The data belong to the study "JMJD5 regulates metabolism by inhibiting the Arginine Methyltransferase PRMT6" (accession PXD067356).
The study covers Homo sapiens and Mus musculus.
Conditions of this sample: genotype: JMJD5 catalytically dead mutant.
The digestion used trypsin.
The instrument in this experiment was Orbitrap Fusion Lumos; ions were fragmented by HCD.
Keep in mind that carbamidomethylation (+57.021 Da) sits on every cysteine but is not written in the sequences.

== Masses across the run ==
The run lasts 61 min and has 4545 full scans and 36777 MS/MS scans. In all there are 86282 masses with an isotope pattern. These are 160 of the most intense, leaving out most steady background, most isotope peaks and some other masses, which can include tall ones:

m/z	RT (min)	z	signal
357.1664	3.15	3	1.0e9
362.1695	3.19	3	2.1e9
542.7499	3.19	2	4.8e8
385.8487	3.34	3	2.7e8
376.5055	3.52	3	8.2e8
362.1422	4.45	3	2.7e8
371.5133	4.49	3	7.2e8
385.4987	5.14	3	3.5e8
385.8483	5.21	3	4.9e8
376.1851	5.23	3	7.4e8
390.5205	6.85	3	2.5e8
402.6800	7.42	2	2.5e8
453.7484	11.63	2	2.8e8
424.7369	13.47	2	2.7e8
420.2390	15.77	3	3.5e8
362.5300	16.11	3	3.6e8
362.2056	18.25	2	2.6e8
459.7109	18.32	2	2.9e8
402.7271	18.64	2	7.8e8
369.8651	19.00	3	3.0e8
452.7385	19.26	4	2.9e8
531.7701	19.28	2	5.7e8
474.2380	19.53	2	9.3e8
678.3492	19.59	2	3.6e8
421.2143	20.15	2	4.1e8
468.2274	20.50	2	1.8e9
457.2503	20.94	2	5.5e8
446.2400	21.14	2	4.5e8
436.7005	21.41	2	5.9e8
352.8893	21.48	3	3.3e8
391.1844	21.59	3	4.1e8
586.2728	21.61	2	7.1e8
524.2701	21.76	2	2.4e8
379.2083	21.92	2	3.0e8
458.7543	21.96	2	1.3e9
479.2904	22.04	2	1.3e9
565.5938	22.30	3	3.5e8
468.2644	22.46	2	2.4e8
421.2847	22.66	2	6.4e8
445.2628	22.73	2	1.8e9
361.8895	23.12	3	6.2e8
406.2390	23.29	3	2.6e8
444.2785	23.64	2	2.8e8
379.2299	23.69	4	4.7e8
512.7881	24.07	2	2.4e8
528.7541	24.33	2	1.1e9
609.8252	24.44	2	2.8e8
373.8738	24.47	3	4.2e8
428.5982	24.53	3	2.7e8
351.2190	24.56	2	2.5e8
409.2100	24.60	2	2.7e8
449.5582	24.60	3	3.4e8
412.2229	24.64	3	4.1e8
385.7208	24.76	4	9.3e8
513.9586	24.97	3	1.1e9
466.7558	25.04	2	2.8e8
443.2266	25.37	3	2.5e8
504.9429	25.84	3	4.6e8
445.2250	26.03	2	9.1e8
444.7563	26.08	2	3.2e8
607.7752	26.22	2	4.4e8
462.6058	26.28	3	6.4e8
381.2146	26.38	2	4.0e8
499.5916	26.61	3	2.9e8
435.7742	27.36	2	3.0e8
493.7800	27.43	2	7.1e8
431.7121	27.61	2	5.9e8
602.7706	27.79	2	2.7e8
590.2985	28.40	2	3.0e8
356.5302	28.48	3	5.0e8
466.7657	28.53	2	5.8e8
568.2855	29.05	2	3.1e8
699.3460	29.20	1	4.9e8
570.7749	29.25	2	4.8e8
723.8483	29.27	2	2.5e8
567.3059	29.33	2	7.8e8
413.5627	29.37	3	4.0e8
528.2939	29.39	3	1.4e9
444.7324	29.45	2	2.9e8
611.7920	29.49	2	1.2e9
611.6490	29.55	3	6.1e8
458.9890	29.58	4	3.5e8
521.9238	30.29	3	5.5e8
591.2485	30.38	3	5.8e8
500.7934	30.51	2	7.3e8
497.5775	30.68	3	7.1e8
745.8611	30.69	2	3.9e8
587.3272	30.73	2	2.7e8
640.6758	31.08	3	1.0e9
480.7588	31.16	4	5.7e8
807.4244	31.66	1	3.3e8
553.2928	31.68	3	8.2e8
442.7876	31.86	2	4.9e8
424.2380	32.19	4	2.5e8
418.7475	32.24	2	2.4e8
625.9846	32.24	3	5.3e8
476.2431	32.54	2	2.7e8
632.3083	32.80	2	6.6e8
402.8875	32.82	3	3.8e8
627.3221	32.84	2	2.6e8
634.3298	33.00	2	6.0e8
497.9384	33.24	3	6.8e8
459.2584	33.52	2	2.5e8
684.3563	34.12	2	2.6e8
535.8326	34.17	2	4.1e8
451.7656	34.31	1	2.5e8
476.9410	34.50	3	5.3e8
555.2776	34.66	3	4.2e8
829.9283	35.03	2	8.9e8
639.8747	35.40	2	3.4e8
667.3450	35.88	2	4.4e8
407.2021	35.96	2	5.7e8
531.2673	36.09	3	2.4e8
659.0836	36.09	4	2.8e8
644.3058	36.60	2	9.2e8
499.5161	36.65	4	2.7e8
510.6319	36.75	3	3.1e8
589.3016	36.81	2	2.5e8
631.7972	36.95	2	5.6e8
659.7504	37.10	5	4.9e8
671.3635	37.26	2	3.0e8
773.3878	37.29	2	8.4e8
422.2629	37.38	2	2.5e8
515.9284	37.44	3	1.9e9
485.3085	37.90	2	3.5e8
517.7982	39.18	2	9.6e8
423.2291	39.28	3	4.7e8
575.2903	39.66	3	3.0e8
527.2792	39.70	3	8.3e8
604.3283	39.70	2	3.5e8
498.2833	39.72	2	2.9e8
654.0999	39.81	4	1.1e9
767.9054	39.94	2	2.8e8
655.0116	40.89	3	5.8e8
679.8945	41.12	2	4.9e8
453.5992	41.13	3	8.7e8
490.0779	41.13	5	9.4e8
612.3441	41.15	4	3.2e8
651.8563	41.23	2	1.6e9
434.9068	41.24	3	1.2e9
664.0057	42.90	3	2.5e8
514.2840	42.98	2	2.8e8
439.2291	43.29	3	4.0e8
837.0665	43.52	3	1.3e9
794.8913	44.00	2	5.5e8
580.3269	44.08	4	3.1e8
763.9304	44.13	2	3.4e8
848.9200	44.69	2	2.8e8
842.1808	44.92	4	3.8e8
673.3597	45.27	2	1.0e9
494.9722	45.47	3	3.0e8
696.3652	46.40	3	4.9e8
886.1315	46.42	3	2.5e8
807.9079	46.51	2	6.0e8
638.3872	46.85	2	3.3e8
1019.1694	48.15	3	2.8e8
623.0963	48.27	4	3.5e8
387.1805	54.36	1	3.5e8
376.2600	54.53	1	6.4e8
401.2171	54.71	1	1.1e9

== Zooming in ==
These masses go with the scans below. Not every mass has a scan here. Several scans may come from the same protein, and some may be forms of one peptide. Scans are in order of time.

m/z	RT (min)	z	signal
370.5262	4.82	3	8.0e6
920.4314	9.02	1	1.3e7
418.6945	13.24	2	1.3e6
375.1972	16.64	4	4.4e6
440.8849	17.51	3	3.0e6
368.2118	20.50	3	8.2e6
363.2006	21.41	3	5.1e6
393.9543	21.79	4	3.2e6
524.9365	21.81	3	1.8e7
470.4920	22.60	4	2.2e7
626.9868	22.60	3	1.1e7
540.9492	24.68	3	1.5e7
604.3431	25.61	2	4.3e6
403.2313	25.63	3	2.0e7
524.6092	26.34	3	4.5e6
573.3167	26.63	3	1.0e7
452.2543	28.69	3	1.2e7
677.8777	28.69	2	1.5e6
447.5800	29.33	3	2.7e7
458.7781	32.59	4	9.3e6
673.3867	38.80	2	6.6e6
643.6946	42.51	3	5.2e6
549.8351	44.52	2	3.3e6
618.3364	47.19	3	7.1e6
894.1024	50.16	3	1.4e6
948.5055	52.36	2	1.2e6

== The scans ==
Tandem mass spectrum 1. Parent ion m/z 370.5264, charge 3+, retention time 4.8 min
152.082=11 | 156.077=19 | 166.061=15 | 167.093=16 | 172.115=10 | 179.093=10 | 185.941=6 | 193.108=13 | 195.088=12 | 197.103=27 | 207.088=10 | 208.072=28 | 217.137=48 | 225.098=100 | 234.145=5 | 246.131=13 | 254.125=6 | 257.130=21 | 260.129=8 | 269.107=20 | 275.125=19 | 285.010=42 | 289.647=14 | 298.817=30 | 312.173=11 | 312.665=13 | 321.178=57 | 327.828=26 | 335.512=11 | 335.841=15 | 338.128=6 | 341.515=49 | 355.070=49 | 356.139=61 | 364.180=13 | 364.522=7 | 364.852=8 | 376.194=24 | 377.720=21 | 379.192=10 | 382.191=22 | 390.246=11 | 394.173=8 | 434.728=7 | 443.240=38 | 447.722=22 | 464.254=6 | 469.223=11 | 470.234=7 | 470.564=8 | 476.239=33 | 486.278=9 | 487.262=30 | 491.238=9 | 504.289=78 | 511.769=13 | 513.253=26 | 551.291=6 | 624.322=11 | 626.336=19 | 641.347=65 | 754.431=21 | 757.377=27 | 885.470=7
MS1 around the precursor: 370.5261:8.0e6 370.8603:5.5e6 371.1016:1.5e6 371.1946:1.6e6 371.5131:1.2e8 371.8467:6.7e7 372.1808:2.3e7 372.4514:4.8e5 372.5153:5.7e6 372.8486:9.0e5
Fragment assignments: 234.15 y2; 390.25 y3; 504.29 y4; 641.35 y5; 321.18 y5++; 754.43 y6; 377.72 y6++; 885.47 y7; 443.24 y7++; 511.77 y8++; 341.52 y8+++; 225.10 b2; 356.14 b3; 469.22 b4; 486.28 y4-H2O; 487.26 y4-NH3; 624.32 y5-NH3; 312.17 y5-H2O++; 312.67 y5-NH3++; 434.73 y7-NH3++; 207.09 b2-H2O; 338.13 b3-H2O; 197.10 a2; 364.52 parent-H2O+++; 364.85 parent-NH3+++; 269.11 internal HM; 382.19 internal HMI
First choice: SHMIHNRSK (confidence 99%)
Protein: 3-hydroxy-3-methylglutaryl-coenzyme A reductase (HMGCR, P04035)

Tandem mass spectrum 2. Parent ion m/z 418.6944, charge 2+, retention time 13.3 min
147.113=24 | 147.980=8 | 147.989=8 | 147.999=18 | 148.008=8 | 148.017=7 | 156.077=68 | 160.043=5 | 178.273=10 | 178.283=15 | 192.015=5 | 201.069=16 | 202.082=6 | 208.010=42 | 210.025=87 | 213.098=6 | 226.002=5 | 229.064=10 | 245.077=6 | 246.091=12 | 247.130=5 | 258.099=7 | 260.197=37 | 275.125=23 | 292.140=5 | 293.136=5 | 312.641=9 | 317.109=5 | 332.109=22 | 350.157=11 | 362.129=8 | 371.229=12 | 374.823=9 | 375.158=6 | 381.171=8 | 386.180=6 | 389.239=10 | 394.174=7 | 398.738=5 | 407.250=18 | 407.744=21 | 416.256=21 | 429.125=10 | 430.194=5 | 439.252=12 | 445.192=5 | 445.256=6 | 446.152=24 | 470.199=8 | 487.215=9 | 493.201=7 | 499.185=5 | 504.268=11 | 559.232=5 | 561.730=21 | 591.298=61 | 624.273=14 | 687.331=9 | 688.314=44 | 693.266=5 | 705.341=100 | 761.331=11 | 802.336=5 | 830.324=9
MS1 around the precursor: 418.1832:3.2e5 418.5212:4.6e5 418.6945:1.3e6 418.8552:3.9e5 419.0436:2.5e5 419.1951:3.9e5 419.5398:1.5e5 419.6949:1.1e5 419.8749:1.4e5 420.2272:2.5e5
Fragment assignments: 147.11 y1; 260.20 y2; 389.24 y3; 504.27 y4; 591.30 y5; 705.34 y6; 246.09 b2; 371.23 y3-H2O; 687.33 y6-H2O; 688.31 y6-NH3; 229.06 b2-NH3; 317.11 internal NSD; 332.11 internal SDE; 445.19 internal SDEI; 446.15 internal NSDE
First choice: MNSDEIK (confidence 99%)
Protein: Large subunit GTPase 1 homolog (LSG1, Q9H089)

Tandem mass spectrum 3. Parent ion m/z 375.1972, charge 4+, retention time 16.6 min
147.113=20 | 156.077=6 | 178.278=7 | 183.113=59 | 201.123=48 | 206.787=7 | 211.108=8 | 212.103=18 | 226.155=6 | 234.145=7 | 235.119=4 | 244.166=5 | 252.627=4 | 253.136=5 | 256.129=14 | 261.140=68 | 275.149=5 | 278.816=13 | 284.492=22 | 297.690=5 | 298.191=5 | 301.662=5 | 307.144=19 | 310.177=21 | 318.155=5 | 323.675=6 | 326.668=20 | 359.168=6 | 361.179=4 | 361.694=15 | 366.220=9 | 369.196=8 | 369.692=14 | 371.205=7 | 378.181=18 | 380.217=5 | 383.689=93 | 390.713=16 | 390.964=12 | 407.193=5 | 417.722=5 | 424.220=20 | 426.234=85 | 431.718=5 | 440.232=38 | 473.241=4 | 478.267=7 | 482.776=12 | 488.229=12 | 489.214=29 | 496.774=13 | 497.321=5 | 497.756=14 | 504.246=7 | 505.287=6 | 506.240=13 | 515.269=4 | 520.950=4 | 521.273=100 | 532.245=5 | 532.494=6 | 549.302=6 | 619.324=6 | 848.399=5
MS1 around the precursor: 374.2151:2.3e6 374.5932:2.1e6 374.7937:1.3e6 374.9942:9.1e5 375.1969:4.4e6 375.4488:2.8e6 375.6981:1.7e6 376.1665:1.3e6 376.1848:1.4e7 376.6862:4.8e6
Fragment assignments: 147.11 y1; 307.14 y2; 378.18 y3; 506.24 y4; 619.32 y5; 359.17 b3; 515.27 b4; 326.67 b5++; 383.69 b6++; 256.13 b6+++; 440.23 b7++; 496.77 b8++; 488.23 y4-H2O; 489.21 y4-NH3; 318.16 b5-NH3++; 431.72 b7-NH3++
First choice: RSDRHNLLQACK (confidence 99%)
Protein: Structural maintenance of chromosomes protein 1A (SMC1A, Q14683)

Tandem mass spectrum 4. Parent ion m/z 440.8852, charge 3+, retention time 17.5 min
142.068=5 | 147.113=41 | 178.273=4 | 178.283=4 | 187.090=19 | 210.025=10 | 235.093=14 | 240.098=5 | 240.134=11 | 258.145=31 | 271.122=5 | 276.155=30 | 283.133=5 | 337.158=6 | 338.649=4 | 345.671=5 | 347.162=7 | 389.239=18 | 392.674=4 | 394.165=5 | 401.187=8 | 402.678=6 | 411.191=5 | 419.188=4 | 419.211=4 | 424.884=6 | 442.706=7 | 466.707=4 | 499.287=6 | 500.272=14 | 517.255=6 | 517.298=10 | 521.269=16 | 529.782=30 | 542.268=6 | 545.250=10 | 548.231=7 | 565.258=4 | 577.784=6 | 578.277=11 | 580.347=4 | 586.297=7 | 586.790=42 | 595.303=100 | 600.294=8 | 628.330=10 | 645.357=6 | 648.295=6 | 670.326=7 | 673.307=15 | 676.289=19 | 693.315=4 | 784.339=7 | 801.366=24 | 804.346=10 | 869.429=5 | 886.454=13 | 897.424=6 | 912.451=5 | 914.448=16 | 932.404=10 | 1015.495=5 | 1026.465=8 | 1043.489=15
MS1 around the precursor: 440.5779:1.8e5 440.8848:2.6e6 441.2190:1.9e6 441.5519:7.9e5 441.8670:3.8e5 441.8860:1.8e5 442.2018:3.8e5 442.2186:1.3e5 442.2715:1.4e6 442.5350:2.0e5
Fragment assignments: 147.11 y1; 276.16 y2; 389.24 y3; 517.30 y4; 645.36 y5; 529.78 y8++; 595.30 y9++; 419.19 b3; 548.23 b4; 676.29 b5; 338.65 b5++; 804.35 b6; 402.68 b6++; 932.40 b7; 466.71 b7++; 258.15 y2-H2O; 499.29 y4-H2O; 500.27 y4-NH3; 628.33 y5-NH3; 521.27 y8-NH3++; 586.30 y9-H2O++; 586.79 y9-NH3++; 394.17 b6-NH3++; 235.09 a2; 648.30 a5; 542.27 internal REQQ; 545.25 internal MREQ
First choice: MMREQQQIEK (confidence 99%)
Protein: Structural maintenance of chromosomes protein 1A (SMC1A, Q14683)

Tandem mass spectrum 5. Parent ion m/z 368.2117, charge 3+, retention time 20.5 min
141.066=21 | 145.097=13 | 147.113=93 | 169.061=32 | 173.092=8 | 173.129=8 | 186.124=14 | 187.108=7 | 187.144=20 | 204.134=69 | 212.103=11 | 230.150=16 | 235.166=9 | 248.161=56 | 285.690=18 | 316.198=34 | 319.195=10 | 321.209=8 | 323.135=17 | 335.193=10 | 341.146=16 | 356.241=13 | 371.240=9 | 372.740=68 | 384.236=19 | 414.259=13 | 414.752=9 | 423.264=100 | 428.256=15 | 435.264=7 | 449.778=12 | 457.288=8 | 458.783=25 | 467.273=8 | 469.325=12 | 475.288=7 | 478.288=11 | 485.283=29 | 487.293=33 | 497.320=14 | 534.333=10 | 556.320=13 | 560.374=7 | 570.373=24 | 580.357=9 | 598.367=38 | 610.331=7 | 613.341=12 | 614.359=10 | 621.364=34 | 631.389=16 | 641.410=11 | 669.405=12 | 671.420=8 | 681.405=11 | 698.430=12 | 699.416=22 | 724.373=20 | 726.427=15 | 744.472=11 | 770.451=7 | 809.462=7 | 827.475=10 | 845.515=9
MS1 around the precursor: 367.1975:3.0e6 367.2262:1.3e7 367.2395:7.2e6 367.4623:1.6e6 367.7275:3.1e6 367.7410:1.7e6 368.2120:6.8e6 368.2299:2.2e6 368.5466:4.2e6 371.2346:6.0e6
Fragment assignments: 147.11 y1; 248.16 y2; 475.29 y4; 631.39 y5; 316.20 y5++; 744.47 y6; 372.74 y6++; 845.52 y7; 423.26 y7++; 458.78 y8++; 487.29 y9++; 230.15 y2-H2O; 614.36 y5-NH3; 414.26 y7-H2O++; 414.75 y7-NH3++; 449.78 y8-H2O++; 478.29 y9-H2O++; 169.06 b2-H2O; 341.15 b4-H2O; 610.33 b6-H2O; 724.37 b7-H2O; 145.10 internal AT-CO; 173.09 internal AT; 371.24 internal TIR; 384.24 internal IRN; 485.28 internal TIRN; 497.32 internal IRNI
First choice: EGATIRNITK (confidence 99%)
Protein: Insulin-like growth factor 2 mRNA-binding protein 1 (IGF2BP1, Q9NZI8) (or a close relative)

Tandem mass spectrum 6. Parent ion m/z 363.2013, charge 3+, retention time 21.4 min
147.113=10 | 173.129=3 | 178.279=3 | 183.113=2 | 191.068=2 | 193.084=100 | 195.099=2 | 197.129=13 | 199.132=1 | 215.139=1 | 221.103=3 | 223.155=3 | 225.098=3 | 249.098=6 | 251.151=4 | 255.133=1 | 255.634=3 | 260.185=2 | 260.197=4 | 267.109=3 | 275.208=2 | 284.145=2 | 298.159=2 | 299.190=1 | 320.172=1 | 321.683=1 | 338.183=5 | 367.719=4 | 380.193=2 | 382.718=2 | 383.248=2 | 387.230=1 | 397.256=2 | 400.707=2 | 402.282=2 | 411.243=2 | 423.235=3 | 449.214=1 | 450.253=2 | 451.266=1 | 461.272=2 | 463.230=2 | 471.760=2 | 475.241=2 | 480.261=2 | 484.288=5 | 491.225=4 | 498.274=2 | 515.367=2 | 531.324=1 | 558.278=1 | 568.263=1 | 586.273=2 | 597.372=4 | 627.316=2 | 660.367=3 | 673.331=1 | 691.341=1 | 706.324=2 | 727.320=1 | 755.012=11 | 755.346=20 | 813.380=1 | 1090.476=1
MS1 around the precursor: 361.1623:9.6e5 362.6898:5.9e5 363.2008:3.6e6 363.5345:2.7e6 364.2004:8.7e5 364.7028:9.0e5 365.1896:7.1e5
Fragment assignments: none
First choice: not identified

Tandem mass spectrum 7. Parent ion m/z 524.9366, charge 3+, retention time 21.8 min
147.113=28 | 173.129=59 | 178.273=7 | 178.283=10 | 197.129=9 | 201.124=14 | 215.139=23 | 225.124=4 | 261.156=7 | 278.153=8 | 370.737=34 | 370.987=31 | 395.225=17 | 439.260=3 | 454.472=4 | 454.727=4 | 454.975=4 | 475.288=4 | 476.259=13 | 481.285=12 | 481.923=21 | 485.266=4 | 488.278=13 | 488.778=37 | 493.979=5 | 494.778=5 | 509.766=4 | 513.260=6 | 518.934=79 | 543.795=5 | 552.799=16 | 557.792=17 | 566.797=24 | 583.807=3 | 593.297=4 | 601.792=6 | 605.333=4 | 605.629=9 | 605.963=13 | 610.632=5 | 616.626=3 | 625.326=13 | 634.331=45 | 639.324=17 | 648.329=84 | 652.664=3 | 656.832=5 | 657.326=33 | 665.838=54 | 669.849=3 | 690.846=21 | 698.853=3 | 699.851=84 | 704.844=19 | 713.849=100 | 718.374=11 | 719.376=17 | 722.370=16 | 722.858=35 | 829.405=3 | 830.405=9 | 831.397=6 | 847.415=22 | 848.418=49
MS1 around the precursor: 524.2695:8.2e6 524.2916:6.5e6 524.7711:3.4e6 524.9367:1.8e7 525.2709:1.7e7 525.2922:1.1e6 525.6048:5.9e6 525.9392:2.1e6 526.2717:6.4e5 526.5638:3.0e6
Fragment assignments: 147.11 y1; 278.15 y2; 665.84 y11++; 481.92 y12+++; 485.27 b9++; 566.80 b10++; 648.33 b11++; 713.85 b12++; 593.30 y9-NH3++; 656.83 y11-H2O++; 657.33 y11-NH3++; 225.12 b2-H2O; 476.26 b9-H2O++; 557.79 b10-H2O++; 639.32 b11-H2O++; 704.84 b12-H2O++; 215.14 a2; 518.93 parent-H2O+++
First choice: ELGAARRSQYYMK (confidence 98%)
Protein: Nuclear cap-binding protein subunit 3 (NCBP3, Q53F19)

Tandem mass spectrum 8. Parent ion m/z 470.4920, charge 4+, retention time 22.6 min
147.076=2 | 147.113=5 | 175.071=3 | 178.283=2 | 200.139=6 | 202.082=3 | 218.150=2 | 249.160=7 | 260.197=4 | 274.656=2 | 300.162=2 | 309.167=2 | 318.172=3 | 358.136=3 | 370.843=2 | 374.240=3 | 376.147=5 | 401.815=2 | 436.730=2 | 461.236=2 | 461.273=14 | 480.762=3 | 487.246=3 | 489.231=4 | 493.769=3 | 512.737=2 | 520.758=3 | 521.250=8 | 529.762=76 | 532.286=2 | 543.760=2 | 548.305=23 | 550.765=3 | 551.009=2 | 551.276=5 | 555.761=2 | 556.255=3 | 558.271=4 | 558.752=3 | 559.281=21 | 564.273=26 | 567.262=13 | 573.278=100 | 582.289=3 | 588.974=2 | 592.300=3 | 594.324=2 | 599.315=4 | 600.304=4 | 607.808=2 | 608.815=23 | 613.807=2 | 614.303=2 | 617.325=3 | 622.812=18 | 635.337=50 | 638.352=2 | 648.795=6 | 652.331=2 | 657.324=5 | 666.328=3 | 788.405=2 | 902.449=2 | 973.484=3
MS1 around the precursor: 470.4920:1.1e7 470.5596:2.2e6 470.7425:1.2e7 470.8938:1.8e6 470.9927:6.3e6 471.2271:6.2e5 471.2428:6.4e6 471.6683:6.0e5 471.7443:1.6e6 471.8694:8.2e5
Fragment assignments: 147.11 y1; 260.20 y2; 374.24 y3; 461.27 y4; 548.31 y5; 274.66 y5++; 635.34 y6; 318.17 y6++; 551.28 y15+++; 588.97 y16+++; 436.73 b7++; 529.76 b9++; 573.28 b10++; 622.81 b11++; 666.33 b12++; 617.33 y6-H2O; 309.17 y6-H2O++; 520.76 b9-H2O++; 521.25 b9-NH3++; 564.27 b10-H2O++; 613.81 b11-H2O++; 614.30 b11-NH3++; 657.32 b12-H2O++; 200.14 a2; 147.08 internal SS-CO; 175.07 internal SS; 202.08 internal NS; 376.15 internal SSSN
First choice: NIRNSMRADSVSSSNIK (confidence 99%)
Protein: Nuclear cap-binding protein subunit 3 (NCBP3, Q53F19)

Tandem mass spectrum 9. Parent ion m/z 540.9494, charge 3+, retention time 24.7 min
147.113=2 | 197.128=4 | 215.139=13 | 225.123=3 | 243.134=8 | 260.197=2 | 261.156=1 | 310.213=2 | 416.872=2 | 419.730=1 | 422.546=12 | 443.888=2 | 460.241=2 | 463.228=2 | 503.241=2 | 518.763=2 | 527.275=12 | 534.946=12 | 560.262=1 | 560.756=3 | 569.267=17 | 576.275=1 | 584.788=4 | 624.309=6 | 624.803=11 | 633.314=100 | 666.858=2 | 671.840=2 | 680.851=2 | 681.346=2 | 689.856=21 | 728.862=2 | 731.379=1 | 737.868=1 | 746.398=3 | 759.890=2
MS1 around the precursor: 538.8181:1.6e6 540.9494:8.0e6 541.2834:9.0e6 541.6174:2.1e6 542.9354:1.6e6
Fragment assignments: 147.11 y1; 261.16 y2; 527.28 y8++; 584.79 y9++; 633.31 y10++; 422.55 y10+++; 689.86 y11++; 460.24 y11+++; 746.40 y12++; 243.13 b2; 680.85 b11++; 737.87 b12++; 518.76 y8-NH3++; 576.28 y9-NH3++; 624.31 y10-H2O++; 624.80 y10-NH3++; 681.35 y11-NH3++; 225.12 b2-H2O; 671.84 b11-H2O++; 728.86 b12-H2O++; 215.14 a2; 534.95 parent-H2O+++
First choice: ELIPDTSRRYENK (confidence 50%) or ELLPDTSRRYENK (confidence 50%)
The sequence fits with Ile and with Leu.
Protein: Nuclear cap-binding protein subunit 3 (NCBP3, Q53F19)

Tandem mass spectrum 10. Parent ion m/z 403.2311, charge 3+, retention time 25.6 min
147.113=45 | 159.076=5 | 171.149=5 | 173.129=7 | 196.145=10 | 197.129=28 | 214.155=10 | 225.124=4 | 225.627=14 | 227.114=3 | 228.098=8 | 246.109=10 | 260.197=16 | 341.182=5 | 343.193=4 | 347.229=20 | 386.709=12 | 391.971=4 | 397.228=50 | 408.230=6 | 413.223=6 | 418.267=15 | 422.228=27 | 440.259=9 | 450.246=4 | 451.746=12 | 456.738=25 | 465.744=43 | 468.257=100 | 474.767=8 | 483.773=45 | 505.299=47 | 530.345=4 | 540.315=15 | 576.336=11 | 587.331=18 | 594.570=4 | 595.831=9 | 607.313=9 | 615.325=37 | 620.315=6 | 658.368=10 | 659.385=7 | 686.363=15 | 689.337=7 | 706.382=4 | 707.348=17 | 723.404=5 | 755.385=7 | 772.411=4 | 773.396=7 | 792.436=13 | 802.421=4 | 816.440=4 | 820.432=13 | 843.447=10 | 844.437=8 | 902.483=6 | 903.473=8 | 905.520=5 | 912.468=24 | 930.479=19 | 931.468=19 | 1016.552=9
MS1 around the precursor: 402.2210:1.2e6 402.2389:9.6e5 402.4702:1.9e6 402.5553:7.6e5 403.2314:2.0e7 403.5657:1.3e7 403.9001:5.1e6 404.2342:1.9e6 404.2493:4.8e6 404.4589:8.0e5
Fragment assignments: 147.11 y1; 260.20 y2; 347.23 y3; 418.27 y4; 505.30 y5; 576.34 y6; 723.40 y7; 440.26 y8++; 483.77 y9++; 540.32 y10++; 706.38 y7-NH3; 474.77 y9-H2O++; 225.12 b2-NH3; 468.26 b4-NH3; 615.33 b5-NH3; 686.36 b6-NH3; 343.19 b6-H2O++; 772.41 b7-H2O; 773.40 b7-NH3; 386.71 b7-H2O++; 843.45 b8-H2O; 844.44 b8-NH3; 422.23 b8-H2O++; 930.48 b9-H2O; 931.47 b9-NH3; 465.74 b9-H2O++; 214.16 a2; 397.23 parent-H2O+++; 159.08 internal AS; 228.10 internal SAS-H2O; 246.11 internal SAS
First choice: QLSRFASASIK (confidence 99%)
Protein: Insulin-like growth factor 2 mRNA-binding protein 1 (IGF2BP1, Q9NZI8)

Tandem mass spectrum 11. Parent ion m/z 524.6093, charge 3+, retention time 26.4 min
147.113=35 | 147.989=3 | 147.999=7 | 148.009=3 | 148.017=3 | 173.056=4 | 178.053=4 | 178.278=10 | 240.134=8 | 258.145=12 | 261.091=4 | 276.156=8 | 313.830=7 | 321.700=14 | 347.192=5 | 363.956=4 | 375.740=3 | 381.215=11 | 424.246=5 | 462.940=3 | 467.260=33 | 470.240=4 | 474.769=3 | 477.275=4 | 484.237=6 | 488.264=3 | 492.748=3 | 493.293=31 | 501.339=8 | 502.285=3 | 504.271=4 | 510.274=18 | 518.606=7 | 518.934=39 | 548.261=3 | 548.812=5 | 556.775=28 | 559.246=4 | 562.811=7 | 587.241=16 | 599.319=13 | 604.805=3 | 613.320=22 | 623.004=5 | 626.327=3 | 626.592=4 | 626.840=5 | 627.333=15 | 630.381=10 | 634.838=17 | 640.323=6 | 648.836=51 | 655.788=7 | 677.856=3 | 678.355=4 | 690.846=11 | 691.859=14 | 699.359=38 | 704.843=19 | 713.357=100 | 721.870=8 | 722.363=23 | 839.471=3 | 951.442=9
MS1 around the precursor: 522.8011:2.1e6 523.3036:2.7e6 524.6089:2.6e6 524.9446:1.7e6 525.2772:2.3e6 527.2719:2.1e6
Fragment assignments: 147.11 y1; 276.16 y2; 347.19 y3; 493.29 y8++; 424.25 y10+++; 467.26 y11+++; 173.06 b1; 587.24 b4; 492.75 b7++; 556.78 b8++; 613.32 b9++; 648.84 b10++; 713.36 b11++; 258.15 y2-H2O; 548.81 y9-H2O++; 484.24 b7-NH3++; 548.26 b8-NH3++; 604.81 b9-NH3++; 640.32 b10-NH3++; 704.84 b11-NH3++; 559.25 a4; 518.61 parent-H2O+++; 518.93 parent-NH3+++
First choice: (+43.01)-EEREIRQQLAEK (confidence 85%)
Protein: Splicing factor 3B subunit 1 (SF3B1, O75533)

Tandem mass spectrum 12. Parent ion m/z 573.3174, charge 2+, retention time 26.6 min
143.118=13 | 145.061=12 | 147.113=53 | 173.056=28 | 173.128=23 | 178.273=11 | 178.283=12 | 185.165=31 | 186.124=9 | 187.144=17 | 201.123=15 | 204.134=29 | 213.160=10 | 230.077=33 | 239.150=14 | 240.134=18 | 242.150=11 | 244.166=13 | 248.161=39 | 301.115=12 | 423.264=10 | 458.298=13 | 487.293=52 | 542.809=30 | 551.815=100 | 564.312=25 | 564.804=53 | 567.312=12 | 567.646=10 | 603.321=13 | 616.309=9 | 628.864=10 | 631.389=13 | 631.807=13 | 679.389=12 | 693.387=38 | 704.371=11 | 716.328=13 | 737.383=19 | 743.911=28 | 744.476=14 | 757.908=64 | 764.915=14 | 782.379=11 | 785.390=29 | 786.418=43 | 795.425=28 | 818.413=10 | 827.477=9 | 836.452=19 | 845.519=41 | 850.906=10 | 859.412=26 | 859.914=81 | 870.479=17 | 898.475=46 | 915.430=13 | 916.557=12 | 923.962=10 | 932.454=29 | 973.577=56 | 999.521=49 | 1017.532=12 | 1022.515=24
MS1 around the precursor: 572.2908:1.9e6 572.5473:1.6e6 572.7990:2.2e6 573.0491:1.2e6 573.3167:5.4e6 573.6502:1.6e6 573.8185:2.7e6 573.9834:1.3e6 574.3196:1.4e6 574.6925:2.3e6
Compared with scan 5, the neutral mass is about 43.01 Da heavier. Shared peaks include scan 5's y1, y2, y5, y6, y7, y7++ and y9++.
Fragment assignments: 147.11 y1; 248.16 y2; 631.39 y5; 744.48 y6; 845.52 y7; 423.26 y7++; 916.56 y8; 973.58 y9; 487.29 y9++; 173.06 b1; 230.08 b2; 301.12 b3; 785.39 b7; 898.48 b8; 999.52 b9; 145.06 a1; 870.48 a8; 564.31 parent-H2O++; 564.80 parent-NH3++
First choice: (+43.01)-EGATIRNITK (confidence 90%)
Protein: Insulin-like growth factor 2 mRNA-binding protein 1 (IGF2BP1, Q9NZI8) (or a close relative)

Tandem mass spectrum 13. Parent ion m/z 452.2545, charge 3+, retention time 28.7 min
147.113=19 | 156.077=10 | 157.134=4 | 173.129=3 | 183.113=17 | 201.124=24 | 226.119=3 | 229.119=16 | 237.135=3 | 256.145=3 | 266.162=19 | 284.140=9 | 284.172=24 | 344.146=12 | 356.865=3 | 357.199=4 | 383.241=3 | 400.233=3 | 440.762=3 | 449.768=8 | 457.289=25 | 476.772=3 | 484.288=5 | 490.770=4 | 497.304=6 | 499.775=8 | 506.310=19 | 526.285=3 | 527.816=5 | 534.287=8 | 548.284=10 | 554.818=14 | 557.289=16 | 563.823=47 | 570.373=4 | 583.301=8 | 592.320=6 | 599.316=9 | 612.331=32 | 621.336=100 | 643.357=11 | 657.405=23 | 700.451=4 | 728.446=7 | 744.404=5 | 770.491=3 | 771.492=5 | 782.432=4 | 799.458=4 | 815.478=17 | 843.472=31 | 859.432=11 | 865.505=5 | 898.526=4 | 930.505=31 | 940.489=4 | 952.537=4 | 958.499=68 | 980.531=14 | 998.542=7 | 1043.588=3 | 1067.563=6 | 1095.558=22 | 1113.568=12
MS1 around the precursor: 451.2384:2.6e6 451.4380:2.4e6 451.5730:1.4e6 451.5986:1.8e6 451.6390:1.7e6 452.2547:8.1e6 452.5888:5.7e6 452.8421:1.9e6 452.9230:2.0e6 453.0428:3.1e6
Fragment assignments: 147.11 y1; 284.17 y2; 383.24 y3; 643.36 y5; 799.46 y6; 400.23 y6++; 898.53 y7; 449.77 y7++; 506.31 y8++; 563.82 y9++; 621.34 y10++; 229.12 b2; 344.15 b3; 266.16 y2-H2O; 782.43 y6-NH3; 554.82 y9-H2O++; 612.33 y10-H2O++; 201.12 a2; 237.14 internal VH; 484.29 internal DLVR
First choice: LDDLVRPYVHK (confidence 99%)
Protein: Splicing factor 3B subunit 1 (SF3B1, O75533)
Probable co-eluting peptide: GNKPWISLPRGK, 3+, precursor 451.60. Ions: 457.29 y4; 570.37 y5; 583.30 b5; 657.41 y6; 770.49 y7

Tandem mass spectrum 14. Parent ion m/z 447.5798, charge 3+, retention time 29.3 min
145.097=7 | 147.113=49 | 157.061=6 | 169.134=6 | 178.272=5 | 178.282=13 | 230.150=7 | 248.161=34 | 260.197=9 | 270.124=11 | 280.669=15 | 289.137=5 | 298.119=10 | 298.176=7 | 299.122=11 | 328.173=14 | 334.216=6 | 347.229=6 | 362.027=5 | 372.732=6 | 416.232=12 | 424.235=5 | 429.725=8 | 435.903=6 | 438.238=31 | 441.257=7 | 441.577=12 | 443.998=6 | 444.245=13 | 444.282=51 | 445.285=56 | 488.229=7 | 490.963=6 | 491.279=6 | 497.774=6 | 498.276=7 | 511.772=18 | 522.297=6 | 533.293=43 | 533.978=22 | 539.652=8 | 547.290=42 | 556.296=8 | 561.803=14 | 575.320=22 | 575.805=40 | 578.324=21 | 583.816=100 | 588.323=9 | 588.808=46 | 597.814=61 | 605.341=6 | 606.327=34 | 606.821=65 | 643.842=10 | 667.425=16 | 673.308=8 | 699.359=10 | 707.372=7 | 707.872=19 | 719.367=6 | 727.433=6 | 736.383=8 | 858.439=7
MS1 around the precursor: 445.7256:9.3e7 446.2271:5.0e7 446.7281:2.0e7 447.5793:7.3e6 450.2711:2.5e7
Fragment assignments: 147.11 y1; 248.16 y2; 328.17 b3; 441.26 b4; 588.32 b5; 719.37 b6; 438.24 b7++; 511.77 b8++; 547.29 b9++; 597.81 b10++; 230.15 y2-H2O; 605.34 y5-NH3; 736.38 y6-NH3; 498.28 y8-H2O++; 424.24 b4-NH3; 858.44 b7-NH3; 429.73 b7-NH3++; 588.81 b10-H2O++; 441.58 parent-H2O+++
First choice: GNRLFMRFATK (confidence 99%)
Protein: Nuclear cap-binding protein subunit 3 (NCBP3, Q53F19)

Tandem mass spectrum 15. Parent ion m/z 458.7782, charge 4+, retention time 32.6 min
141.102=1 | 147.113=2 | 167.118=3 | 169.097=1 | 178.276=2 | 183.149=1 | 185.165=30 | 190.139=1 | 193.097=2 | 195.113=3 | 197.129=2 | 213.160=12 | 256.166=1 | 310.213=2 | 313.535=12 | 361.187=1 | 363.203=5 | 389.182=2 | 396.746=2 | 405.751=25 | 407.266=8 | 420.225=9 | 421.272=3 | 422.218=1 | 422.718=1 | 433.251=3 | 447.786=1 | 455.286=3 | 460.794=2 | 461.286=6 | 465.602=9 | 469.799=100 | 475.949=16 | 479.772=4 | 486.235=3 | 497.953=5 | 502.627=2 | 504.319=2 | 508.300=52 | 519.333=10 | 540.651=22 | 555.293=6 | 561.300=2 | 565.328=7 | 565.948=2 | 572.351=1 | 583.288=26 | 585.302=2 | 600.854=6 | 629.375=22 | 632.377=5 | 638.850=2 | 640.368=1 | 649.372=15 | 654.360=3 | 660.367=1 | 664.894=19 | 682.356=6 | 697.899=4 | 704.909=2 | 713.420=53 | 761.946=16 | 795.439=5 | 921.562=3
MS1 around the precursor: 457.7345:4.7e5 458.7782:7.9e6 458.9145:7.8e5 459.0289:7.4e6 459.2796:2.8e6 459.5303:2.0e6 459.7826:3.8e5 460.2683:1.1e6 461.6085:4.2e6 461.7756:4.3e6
Fragment assignments: 147.11 y1; 572.35 y5; 421.27 y7++; 469.80 y8++; 313.54 y8+++; 519.33 y9++; 629.38 y11++; 664.89 y12++; 713.42 y13++; 475.95 y13+++; 761.95 y14++; 508.30 y14+++; 540.65 y15+++; 213.16 b2; 310.21 b3; 407.27 b4; 504.32 b5; 632.38 b7; 795.44 b8; 921.56 y8-NH3; 460.79 y8-H2O++; 461.29 y8-NH3++; 704.91 y13-NH3++; 185.17 a2; 141.10 internal PA-CO; 167.12 internal PP-CO; 169.10 internal PA; 195.11 internal PP; 197.13 internal VP; 363.20 internal PPPA; 389.18 internal PAGY; 420.23 internal PPPAG; 486.24 internal PPAGY; 583.29 internal PPPAGY; 585.30 internal PPAGYV
First choice: VLPPPAGYVPIRTPARK (confidence 99%)
Protein: Splicing factor 3B subunit 1 (SF3B1, O75533)

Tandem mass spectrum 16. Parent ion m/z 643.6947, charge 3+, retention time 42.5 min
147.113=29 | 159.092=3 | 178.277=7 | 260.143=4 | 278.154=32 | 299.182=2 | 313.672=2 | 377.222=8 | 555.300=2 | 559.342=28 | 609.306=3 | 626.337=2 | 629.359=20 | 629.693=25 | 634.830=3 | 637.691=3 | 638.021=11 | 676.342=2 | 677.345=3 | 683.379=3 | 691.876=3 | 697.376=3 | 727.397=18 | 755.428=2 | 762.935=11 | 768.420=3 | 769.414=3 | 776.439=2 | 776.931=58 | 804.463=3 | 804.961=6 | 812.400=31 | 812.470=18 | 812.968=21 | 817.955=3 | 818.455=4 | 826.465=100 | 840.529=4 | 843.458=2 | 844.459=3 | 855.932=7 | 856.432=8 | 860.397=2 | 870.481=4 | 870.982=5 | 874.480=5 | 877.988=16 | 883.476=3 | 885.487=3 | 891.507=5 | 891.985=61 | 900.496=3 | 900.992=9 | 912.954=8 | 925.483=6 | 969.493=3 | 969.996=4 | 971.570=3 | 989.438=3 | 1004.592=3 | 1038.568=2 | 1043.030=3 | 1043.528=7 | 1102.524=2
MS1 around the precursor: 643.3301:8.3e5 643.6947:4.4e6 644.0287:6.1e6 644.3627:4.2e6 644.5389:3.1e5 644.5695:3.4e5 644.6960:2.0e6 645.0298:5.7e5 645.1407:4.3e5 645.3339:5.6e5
Fragment assignments: 147.11 y1; 278.15 y2; 377.22 y3; 891.51 y8; 1004.59 y9; 559.34 y10++; 299.18 b2; 555.30 b4; 626.34 b5; 313.67 b5++; 697.38 b6; 812.40 b7; 925.48 b8; 1038.57 b9; 691.88 b12++; 727.40 b13++; 776.93 b14++; 826.47 b15++; 891.99 b16++; 260.14 y2-H2O; 874.48 y8-NH3; 885.49 y16-NH3++; 609.31 b5-NH3; 768.42 b14-NH3++; 817.96 b15-NH3++; 883.48 b16-NH3++; 637.69 parent-H2O+++; 638.02 parent-NH3+++; 818.46 b15-NH3++ M+1
First choice: (+43.01)-VRQQAADLISRTAVVMK (confidence 65%)
Protein: Splicing factor 3B subunit 1 (SF3B1, O75533), if the peptide is right

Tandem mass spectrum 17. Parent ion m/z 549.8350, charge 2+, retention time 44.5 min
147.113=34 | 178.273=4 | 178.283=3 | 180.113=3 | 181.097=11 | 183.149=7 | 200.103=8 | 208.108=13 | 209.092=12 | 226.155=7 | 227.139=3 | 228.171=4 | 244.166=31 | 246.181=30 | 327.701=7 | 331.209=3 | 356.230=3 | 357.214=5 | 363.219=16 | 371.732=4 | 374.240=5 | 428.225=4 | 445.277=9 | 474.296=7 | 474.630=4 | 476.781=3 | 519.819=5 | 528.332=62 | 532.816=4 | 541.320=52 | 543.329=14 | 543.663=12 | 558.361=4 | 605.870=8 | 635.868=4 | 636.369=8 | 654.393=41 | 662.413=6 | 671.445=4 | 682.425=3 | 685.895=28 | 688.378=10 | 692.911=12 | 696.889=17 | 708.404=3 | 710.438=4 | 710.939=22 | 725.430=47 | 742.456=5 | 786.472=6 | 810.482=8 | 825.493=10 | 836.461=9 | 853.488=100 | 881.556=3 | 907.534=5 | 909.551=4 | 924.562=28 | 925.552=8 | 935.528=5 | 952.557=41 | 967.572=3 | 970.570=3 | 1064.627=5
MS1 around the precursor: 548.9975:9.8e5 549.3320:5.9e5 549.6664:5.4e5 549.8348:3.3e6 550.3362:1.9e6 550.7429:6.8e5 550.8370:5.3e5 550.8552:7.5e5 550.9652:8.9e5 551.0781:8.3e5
Fragment assignments: 147.11 y1; 246.18 y2; 374.24 y3; 445.28 y4; 558.36 y5; 671.45 y6; 786.47 y7; 428.23 b3; 654.39 b5; 327.70 b5++; 725.43 b6; 363.22 b6++; 853.49 b7; 952.56 b8; 476.78 b8++; 228.17 y2-H2O; 356.23 y3-H2O; 357.21 y3-NH3; 924.56 y8-H2O; 925.55 y8-NH3; 708.40 b6-NH3; 836.46 b7-NH3; 935.53 b8-NH3; 825.49 a7; 200.10 internal AQ
First choice: (+43.01)-IRDILAQVK (confidence 80%)
Protein: Insulin-like growth factor 2 mRNA-binding protein 1 (IGF2BP1, Q9NZI8) (or a close relative), if the peptide is right

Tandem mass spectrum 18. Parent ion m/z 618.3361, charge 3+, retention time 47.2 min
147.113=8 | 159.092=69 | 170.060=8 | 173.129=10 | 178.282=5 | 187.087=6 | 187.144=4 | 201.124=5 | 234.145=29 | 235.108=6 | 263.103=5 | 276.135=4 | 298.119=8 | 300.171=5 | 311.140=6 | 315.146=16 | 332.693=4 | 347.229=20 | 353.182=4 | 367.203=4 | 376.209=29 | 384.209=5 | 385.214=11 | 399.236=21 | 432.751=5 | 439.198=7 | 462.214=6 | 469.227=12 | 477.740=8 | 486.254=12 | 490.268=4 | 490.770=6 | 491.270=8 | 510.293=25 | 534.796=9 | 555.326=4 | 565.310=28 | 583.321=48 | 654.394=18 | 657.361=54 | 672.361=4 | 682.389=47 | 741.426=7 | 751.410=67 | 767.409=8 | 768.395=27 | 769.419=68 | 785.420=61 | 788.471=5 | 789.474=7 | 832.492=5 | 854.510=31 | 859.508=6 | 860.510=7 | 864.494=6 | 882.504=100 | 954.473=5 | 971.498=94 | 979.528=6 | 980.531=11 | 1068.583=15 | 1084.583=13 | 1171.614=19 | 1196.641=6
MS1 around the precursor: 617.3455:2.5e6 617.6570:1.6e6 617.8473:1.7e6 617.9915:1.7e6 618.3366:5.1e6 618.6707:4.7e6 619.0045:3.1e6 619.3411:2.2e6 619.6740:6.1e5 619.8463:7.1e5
Fragment assignments: 147.11 y1; 234.15 y2; 347.23 y3; 510.29 y4; 657.36 y5; 785.42 y6; 971.50 y7; 486.25 y7++; 1084.58 y8; 1171.61 y9; 399.24 b3; 583.32 b5; 682.39 b6; 769.42 b7; 385.21 b7++; 882.50 b8; 1068.58 b9; 534.80 b9++; 1196.64 b10; 672.36 b11++; 767.41 y6-H2O; 768.40 y6-NH3; 384.21 y6-H2O++; 954.47 y7-NH3; 477.74 y7-NH3++; 565.31 b5-H2O; 332.69 b6-H2O++; 751.41 b7-H2O; 376.21 b7-H2O++; 864.49 b8-H2O; 432.75 b8-H2O++; 555.33 a5; 654.39 a6; 741.43 a7; 854.51 a8; 173.13 internal SL-CO; 201.12 internal SL; 276.14 internal QF; 300.17 internal LW; 311.14 internal FY; 315.15 internal WQ; 439.20 internal QFY; 462.21 internal WQF; 159.09 W immonium
First choice: RIEPSVSLWQFYLSK (confidence 99%)
Protein: 3-hydroxy-3-methylglutaryl-coenzyme A reductase (HMGCR, P04035)

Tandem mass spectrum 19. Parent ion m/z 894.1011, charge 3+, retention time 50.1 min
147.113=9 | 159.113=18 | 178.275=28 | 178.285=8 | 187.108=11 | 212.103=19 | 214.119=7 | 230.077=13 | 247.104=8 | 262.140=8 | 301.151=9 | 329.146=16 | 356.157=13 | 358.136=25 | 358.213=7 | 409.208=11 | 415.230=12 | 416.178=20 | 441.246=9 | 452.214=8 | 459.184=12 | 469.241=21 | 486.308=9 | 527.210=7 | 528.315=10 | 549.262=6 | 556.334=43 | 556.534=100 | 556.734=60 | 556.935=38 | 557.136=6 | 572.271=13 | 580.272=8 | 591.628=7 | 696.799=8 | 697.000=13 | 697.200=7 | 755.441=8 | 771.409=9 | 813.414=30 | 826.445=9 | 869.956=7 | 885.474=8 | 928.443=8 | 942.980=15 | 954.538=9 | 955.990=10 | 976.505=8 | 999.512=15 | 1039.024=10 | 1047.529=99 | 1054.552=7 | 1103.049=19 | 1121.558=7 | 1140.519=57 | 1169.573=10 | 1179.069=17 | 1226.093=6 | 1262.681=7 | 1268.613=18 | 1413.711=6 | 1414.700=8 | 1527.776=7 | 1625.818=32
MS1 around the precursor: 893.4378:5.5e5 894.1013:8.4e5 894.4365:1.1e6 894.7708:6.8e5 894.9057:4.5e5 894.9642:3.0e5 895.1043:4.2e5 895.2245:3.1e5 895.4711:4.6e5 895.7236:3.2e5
Fragment assignments: 147.11 y1; 262.14 y2; 409.21 y3; 572.27 y4; 813.41 y6; 928.44 y7; 1140.52 y9; 1268.61 y10; 1625.82 y13; 869.96 y14++; 1047.53 y18++; 1226.09 y21++; 459.18 b4; 1039.02 y18-NH3++; 1103.05 y19-NH3++; 212.10 b2-H2O; 329.15 internal VND; 356.16 internal PSGN; 358.14 internal NDQ; 358.21 internal LPF; 469.24 internal PSGNL; 486.31 internal PFLK
First choice: (+43.01)-SVNDQPSGNLPFLKPDDIQYFDK (confidence 65%)
Protein: Splicing factor 3B subunit 1 (SF3B1, O75533), if the peptide is right

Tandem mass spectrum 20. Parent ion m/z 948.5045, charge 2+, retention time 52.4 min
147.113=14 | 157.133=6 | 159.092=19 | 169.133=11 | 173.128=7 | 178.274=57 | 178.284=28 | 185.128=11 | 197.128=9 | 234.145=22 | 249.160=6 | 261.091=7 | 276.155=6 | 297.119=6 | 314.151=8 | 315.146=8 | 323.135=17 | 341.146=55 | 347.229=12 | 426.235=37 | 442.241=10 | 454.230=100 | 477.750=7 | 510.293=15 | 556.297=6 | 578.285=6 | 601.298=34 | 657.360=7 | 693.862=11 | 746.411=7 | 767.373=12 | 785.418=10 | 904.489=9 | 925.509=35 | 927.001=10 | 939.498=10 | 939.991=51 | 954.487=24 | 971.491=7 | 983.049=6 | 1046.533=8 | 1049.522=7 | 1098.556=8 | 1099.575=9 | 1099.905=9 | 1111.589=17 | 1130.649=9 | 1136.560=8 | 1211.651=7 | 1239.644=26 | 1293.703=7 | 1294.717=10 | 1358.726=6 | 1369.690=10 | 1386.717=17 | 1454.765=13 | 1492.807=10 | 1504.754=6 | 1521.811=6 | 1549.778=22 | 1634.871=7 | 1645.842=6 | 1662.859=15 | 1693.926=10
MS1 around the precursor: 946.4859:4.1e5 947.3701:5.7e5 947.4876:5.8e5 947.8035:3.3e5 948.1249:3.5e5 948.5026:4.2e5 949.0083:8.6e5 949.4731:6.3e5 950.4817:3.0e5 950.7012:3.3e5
Against scan 18, this peptide measures about 43.01 Da heavier. Recurring here: that scan's y1, y2, y3, y4, y5, y6 and y7. Shifted by that mass, divided by the ion's charge: that scan's b3 to 442.24, b8 to 925.51, b9 to 1111.59, b9++ to 556.30, b10 to 1239.64.
Fragment assignments: 147.11 y1; 234.15 y2; 347.23 y3; 510.29 y4; 657.36 y5; 785.42 y6; 971.49 y7; 1454.77 y12; 442.24 b3; 925.51 b8; 1111.59 b9; 556.30 b9++; 1239.64 b10; 1386.72 b11; 693.86 b11++; 1549.78 b12; 1662.86 b13; 1369.69 b11-NH3; 1645.84 b13-NH3; 1211.65 a10; 1358.73 a11; 1634.87 a13; 939.50 parent-H2O++; 939.99 parent-NH3++; 159.09 W immonium
First choice: (+43.01)-RIEPSVSLWQFYLSK (confidence 55%)
Protein: 3-hydroxy-3-methylglutaryl-coenzyme A reductase (HMGCR, P04035), if the peptide is right

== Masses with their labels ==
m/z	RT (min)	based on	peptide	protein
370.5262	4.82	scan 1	SHMIHNRSK	HMGCR
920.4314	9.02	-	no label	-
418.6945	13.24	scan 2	MNSDEIK	LSG1
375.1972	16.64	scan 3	RSDRHNLLQACK	SMC1A
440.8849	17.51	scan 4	MMREQQQIEK	SMC1A
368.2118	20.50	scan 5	EGATIRNITK	IGF2BP1 (or a close relative)
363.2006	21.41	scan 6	no label	-
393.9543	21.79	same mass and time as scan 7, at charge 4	ELGAARRSQYYMK	NCBP3
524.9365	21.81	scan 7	ELGAARRSQYYMK	NCBP3
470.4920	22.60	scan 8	NIRNSMRADSVSSSNIK	NCBP3
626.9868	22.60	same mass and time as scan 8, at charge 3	NIRNSMRADSVSSSNIK	NCBP3
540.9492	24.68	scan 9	ELIPDTSRRYENK (I or L uncertain)	NCBP3
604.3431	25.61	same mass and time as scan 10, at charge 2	QLSRFASASIK	IGF2BP1
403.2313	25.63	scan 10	QLSRFASASIK	IGF2BP1
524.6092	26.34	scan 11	(+43.01)-EEREIRQQLAEK	SF3B1
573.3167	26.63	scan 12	(+43.01)-EGATIRNITK	IGF2BP1 (or a close relative)
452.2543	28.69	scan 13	LDDLVRPYVHK	SF3B1
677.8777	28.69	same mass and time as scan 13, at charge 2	LDDLVRPYVHK	SF3B1
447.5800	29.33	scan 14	GNRLFMRFATK	NCBP3
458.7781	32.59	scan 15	VLPPPAGYVPIRTPARK	SF3B1
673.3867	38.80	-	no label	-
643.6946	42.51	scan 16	(+43.01)-VRQQAADLISRTAVVMK (uncertain)	SF3B1, if the peptide is right
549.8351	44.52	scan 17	(+43.01)-IRDILAQVK (uncertain)	IGF2BP1 (or a close relative), if the peptide is right
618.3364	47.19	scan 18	RIEPSVSLWQFYLSK	HMGCR
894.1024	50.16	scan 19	(+43.01)-SVNDQPSGNLPFLKPDDIQYFDK (uncertain)	SF3B1, if the peptide is right
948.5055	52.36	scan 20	(+43.01)-RIEPSVSLWQFYLSK (uncertain)	HMGCR, if the peptide is right

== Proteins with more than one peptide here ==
- Scans 1 and 18: 2 peptides of 3-hydroxy-3-methylglutaryl-coenzyme A reductase (HMGCR, P04035). These scans cover residues 300-314 and 865-873 of its 888 residues. Scan 20 may belong here too.
- Scans 3 and 4: 2 peptides of Structural maintenance of chromosomes protein 1A (SMC1A, Q14683). These scans cover residues 273-282 and 923-934 of its 1233 residues.
- Scans 5, 10 and 12: 2 peptides of Insulin-like growth factor 2 mRNA-binding protein 1 (IGF2BP1, Q9NZI8). These scans cover residues 214-223 and 430-440 of its 577 residues. 1 of the peptides could also come from a close relative. Scan 17 may belong here too.
- Scans 7, 8, 9 and 14: 4 peptides of Nuclear cap-binding protein subunit 3 (NCBP3, Q53F19). These scans cover residues 58-70, 255-265, 270-282 and 435-451 of its 620 residues.
- Scans 11, 13 and 15: 3 peptides of Splicing factor 3B subunit 1 (SF3B1, O75533). These scans cover residues 164-175, 414-430 and 563-573 of its 1304 residues. Scans 16 and 19 may belong here too.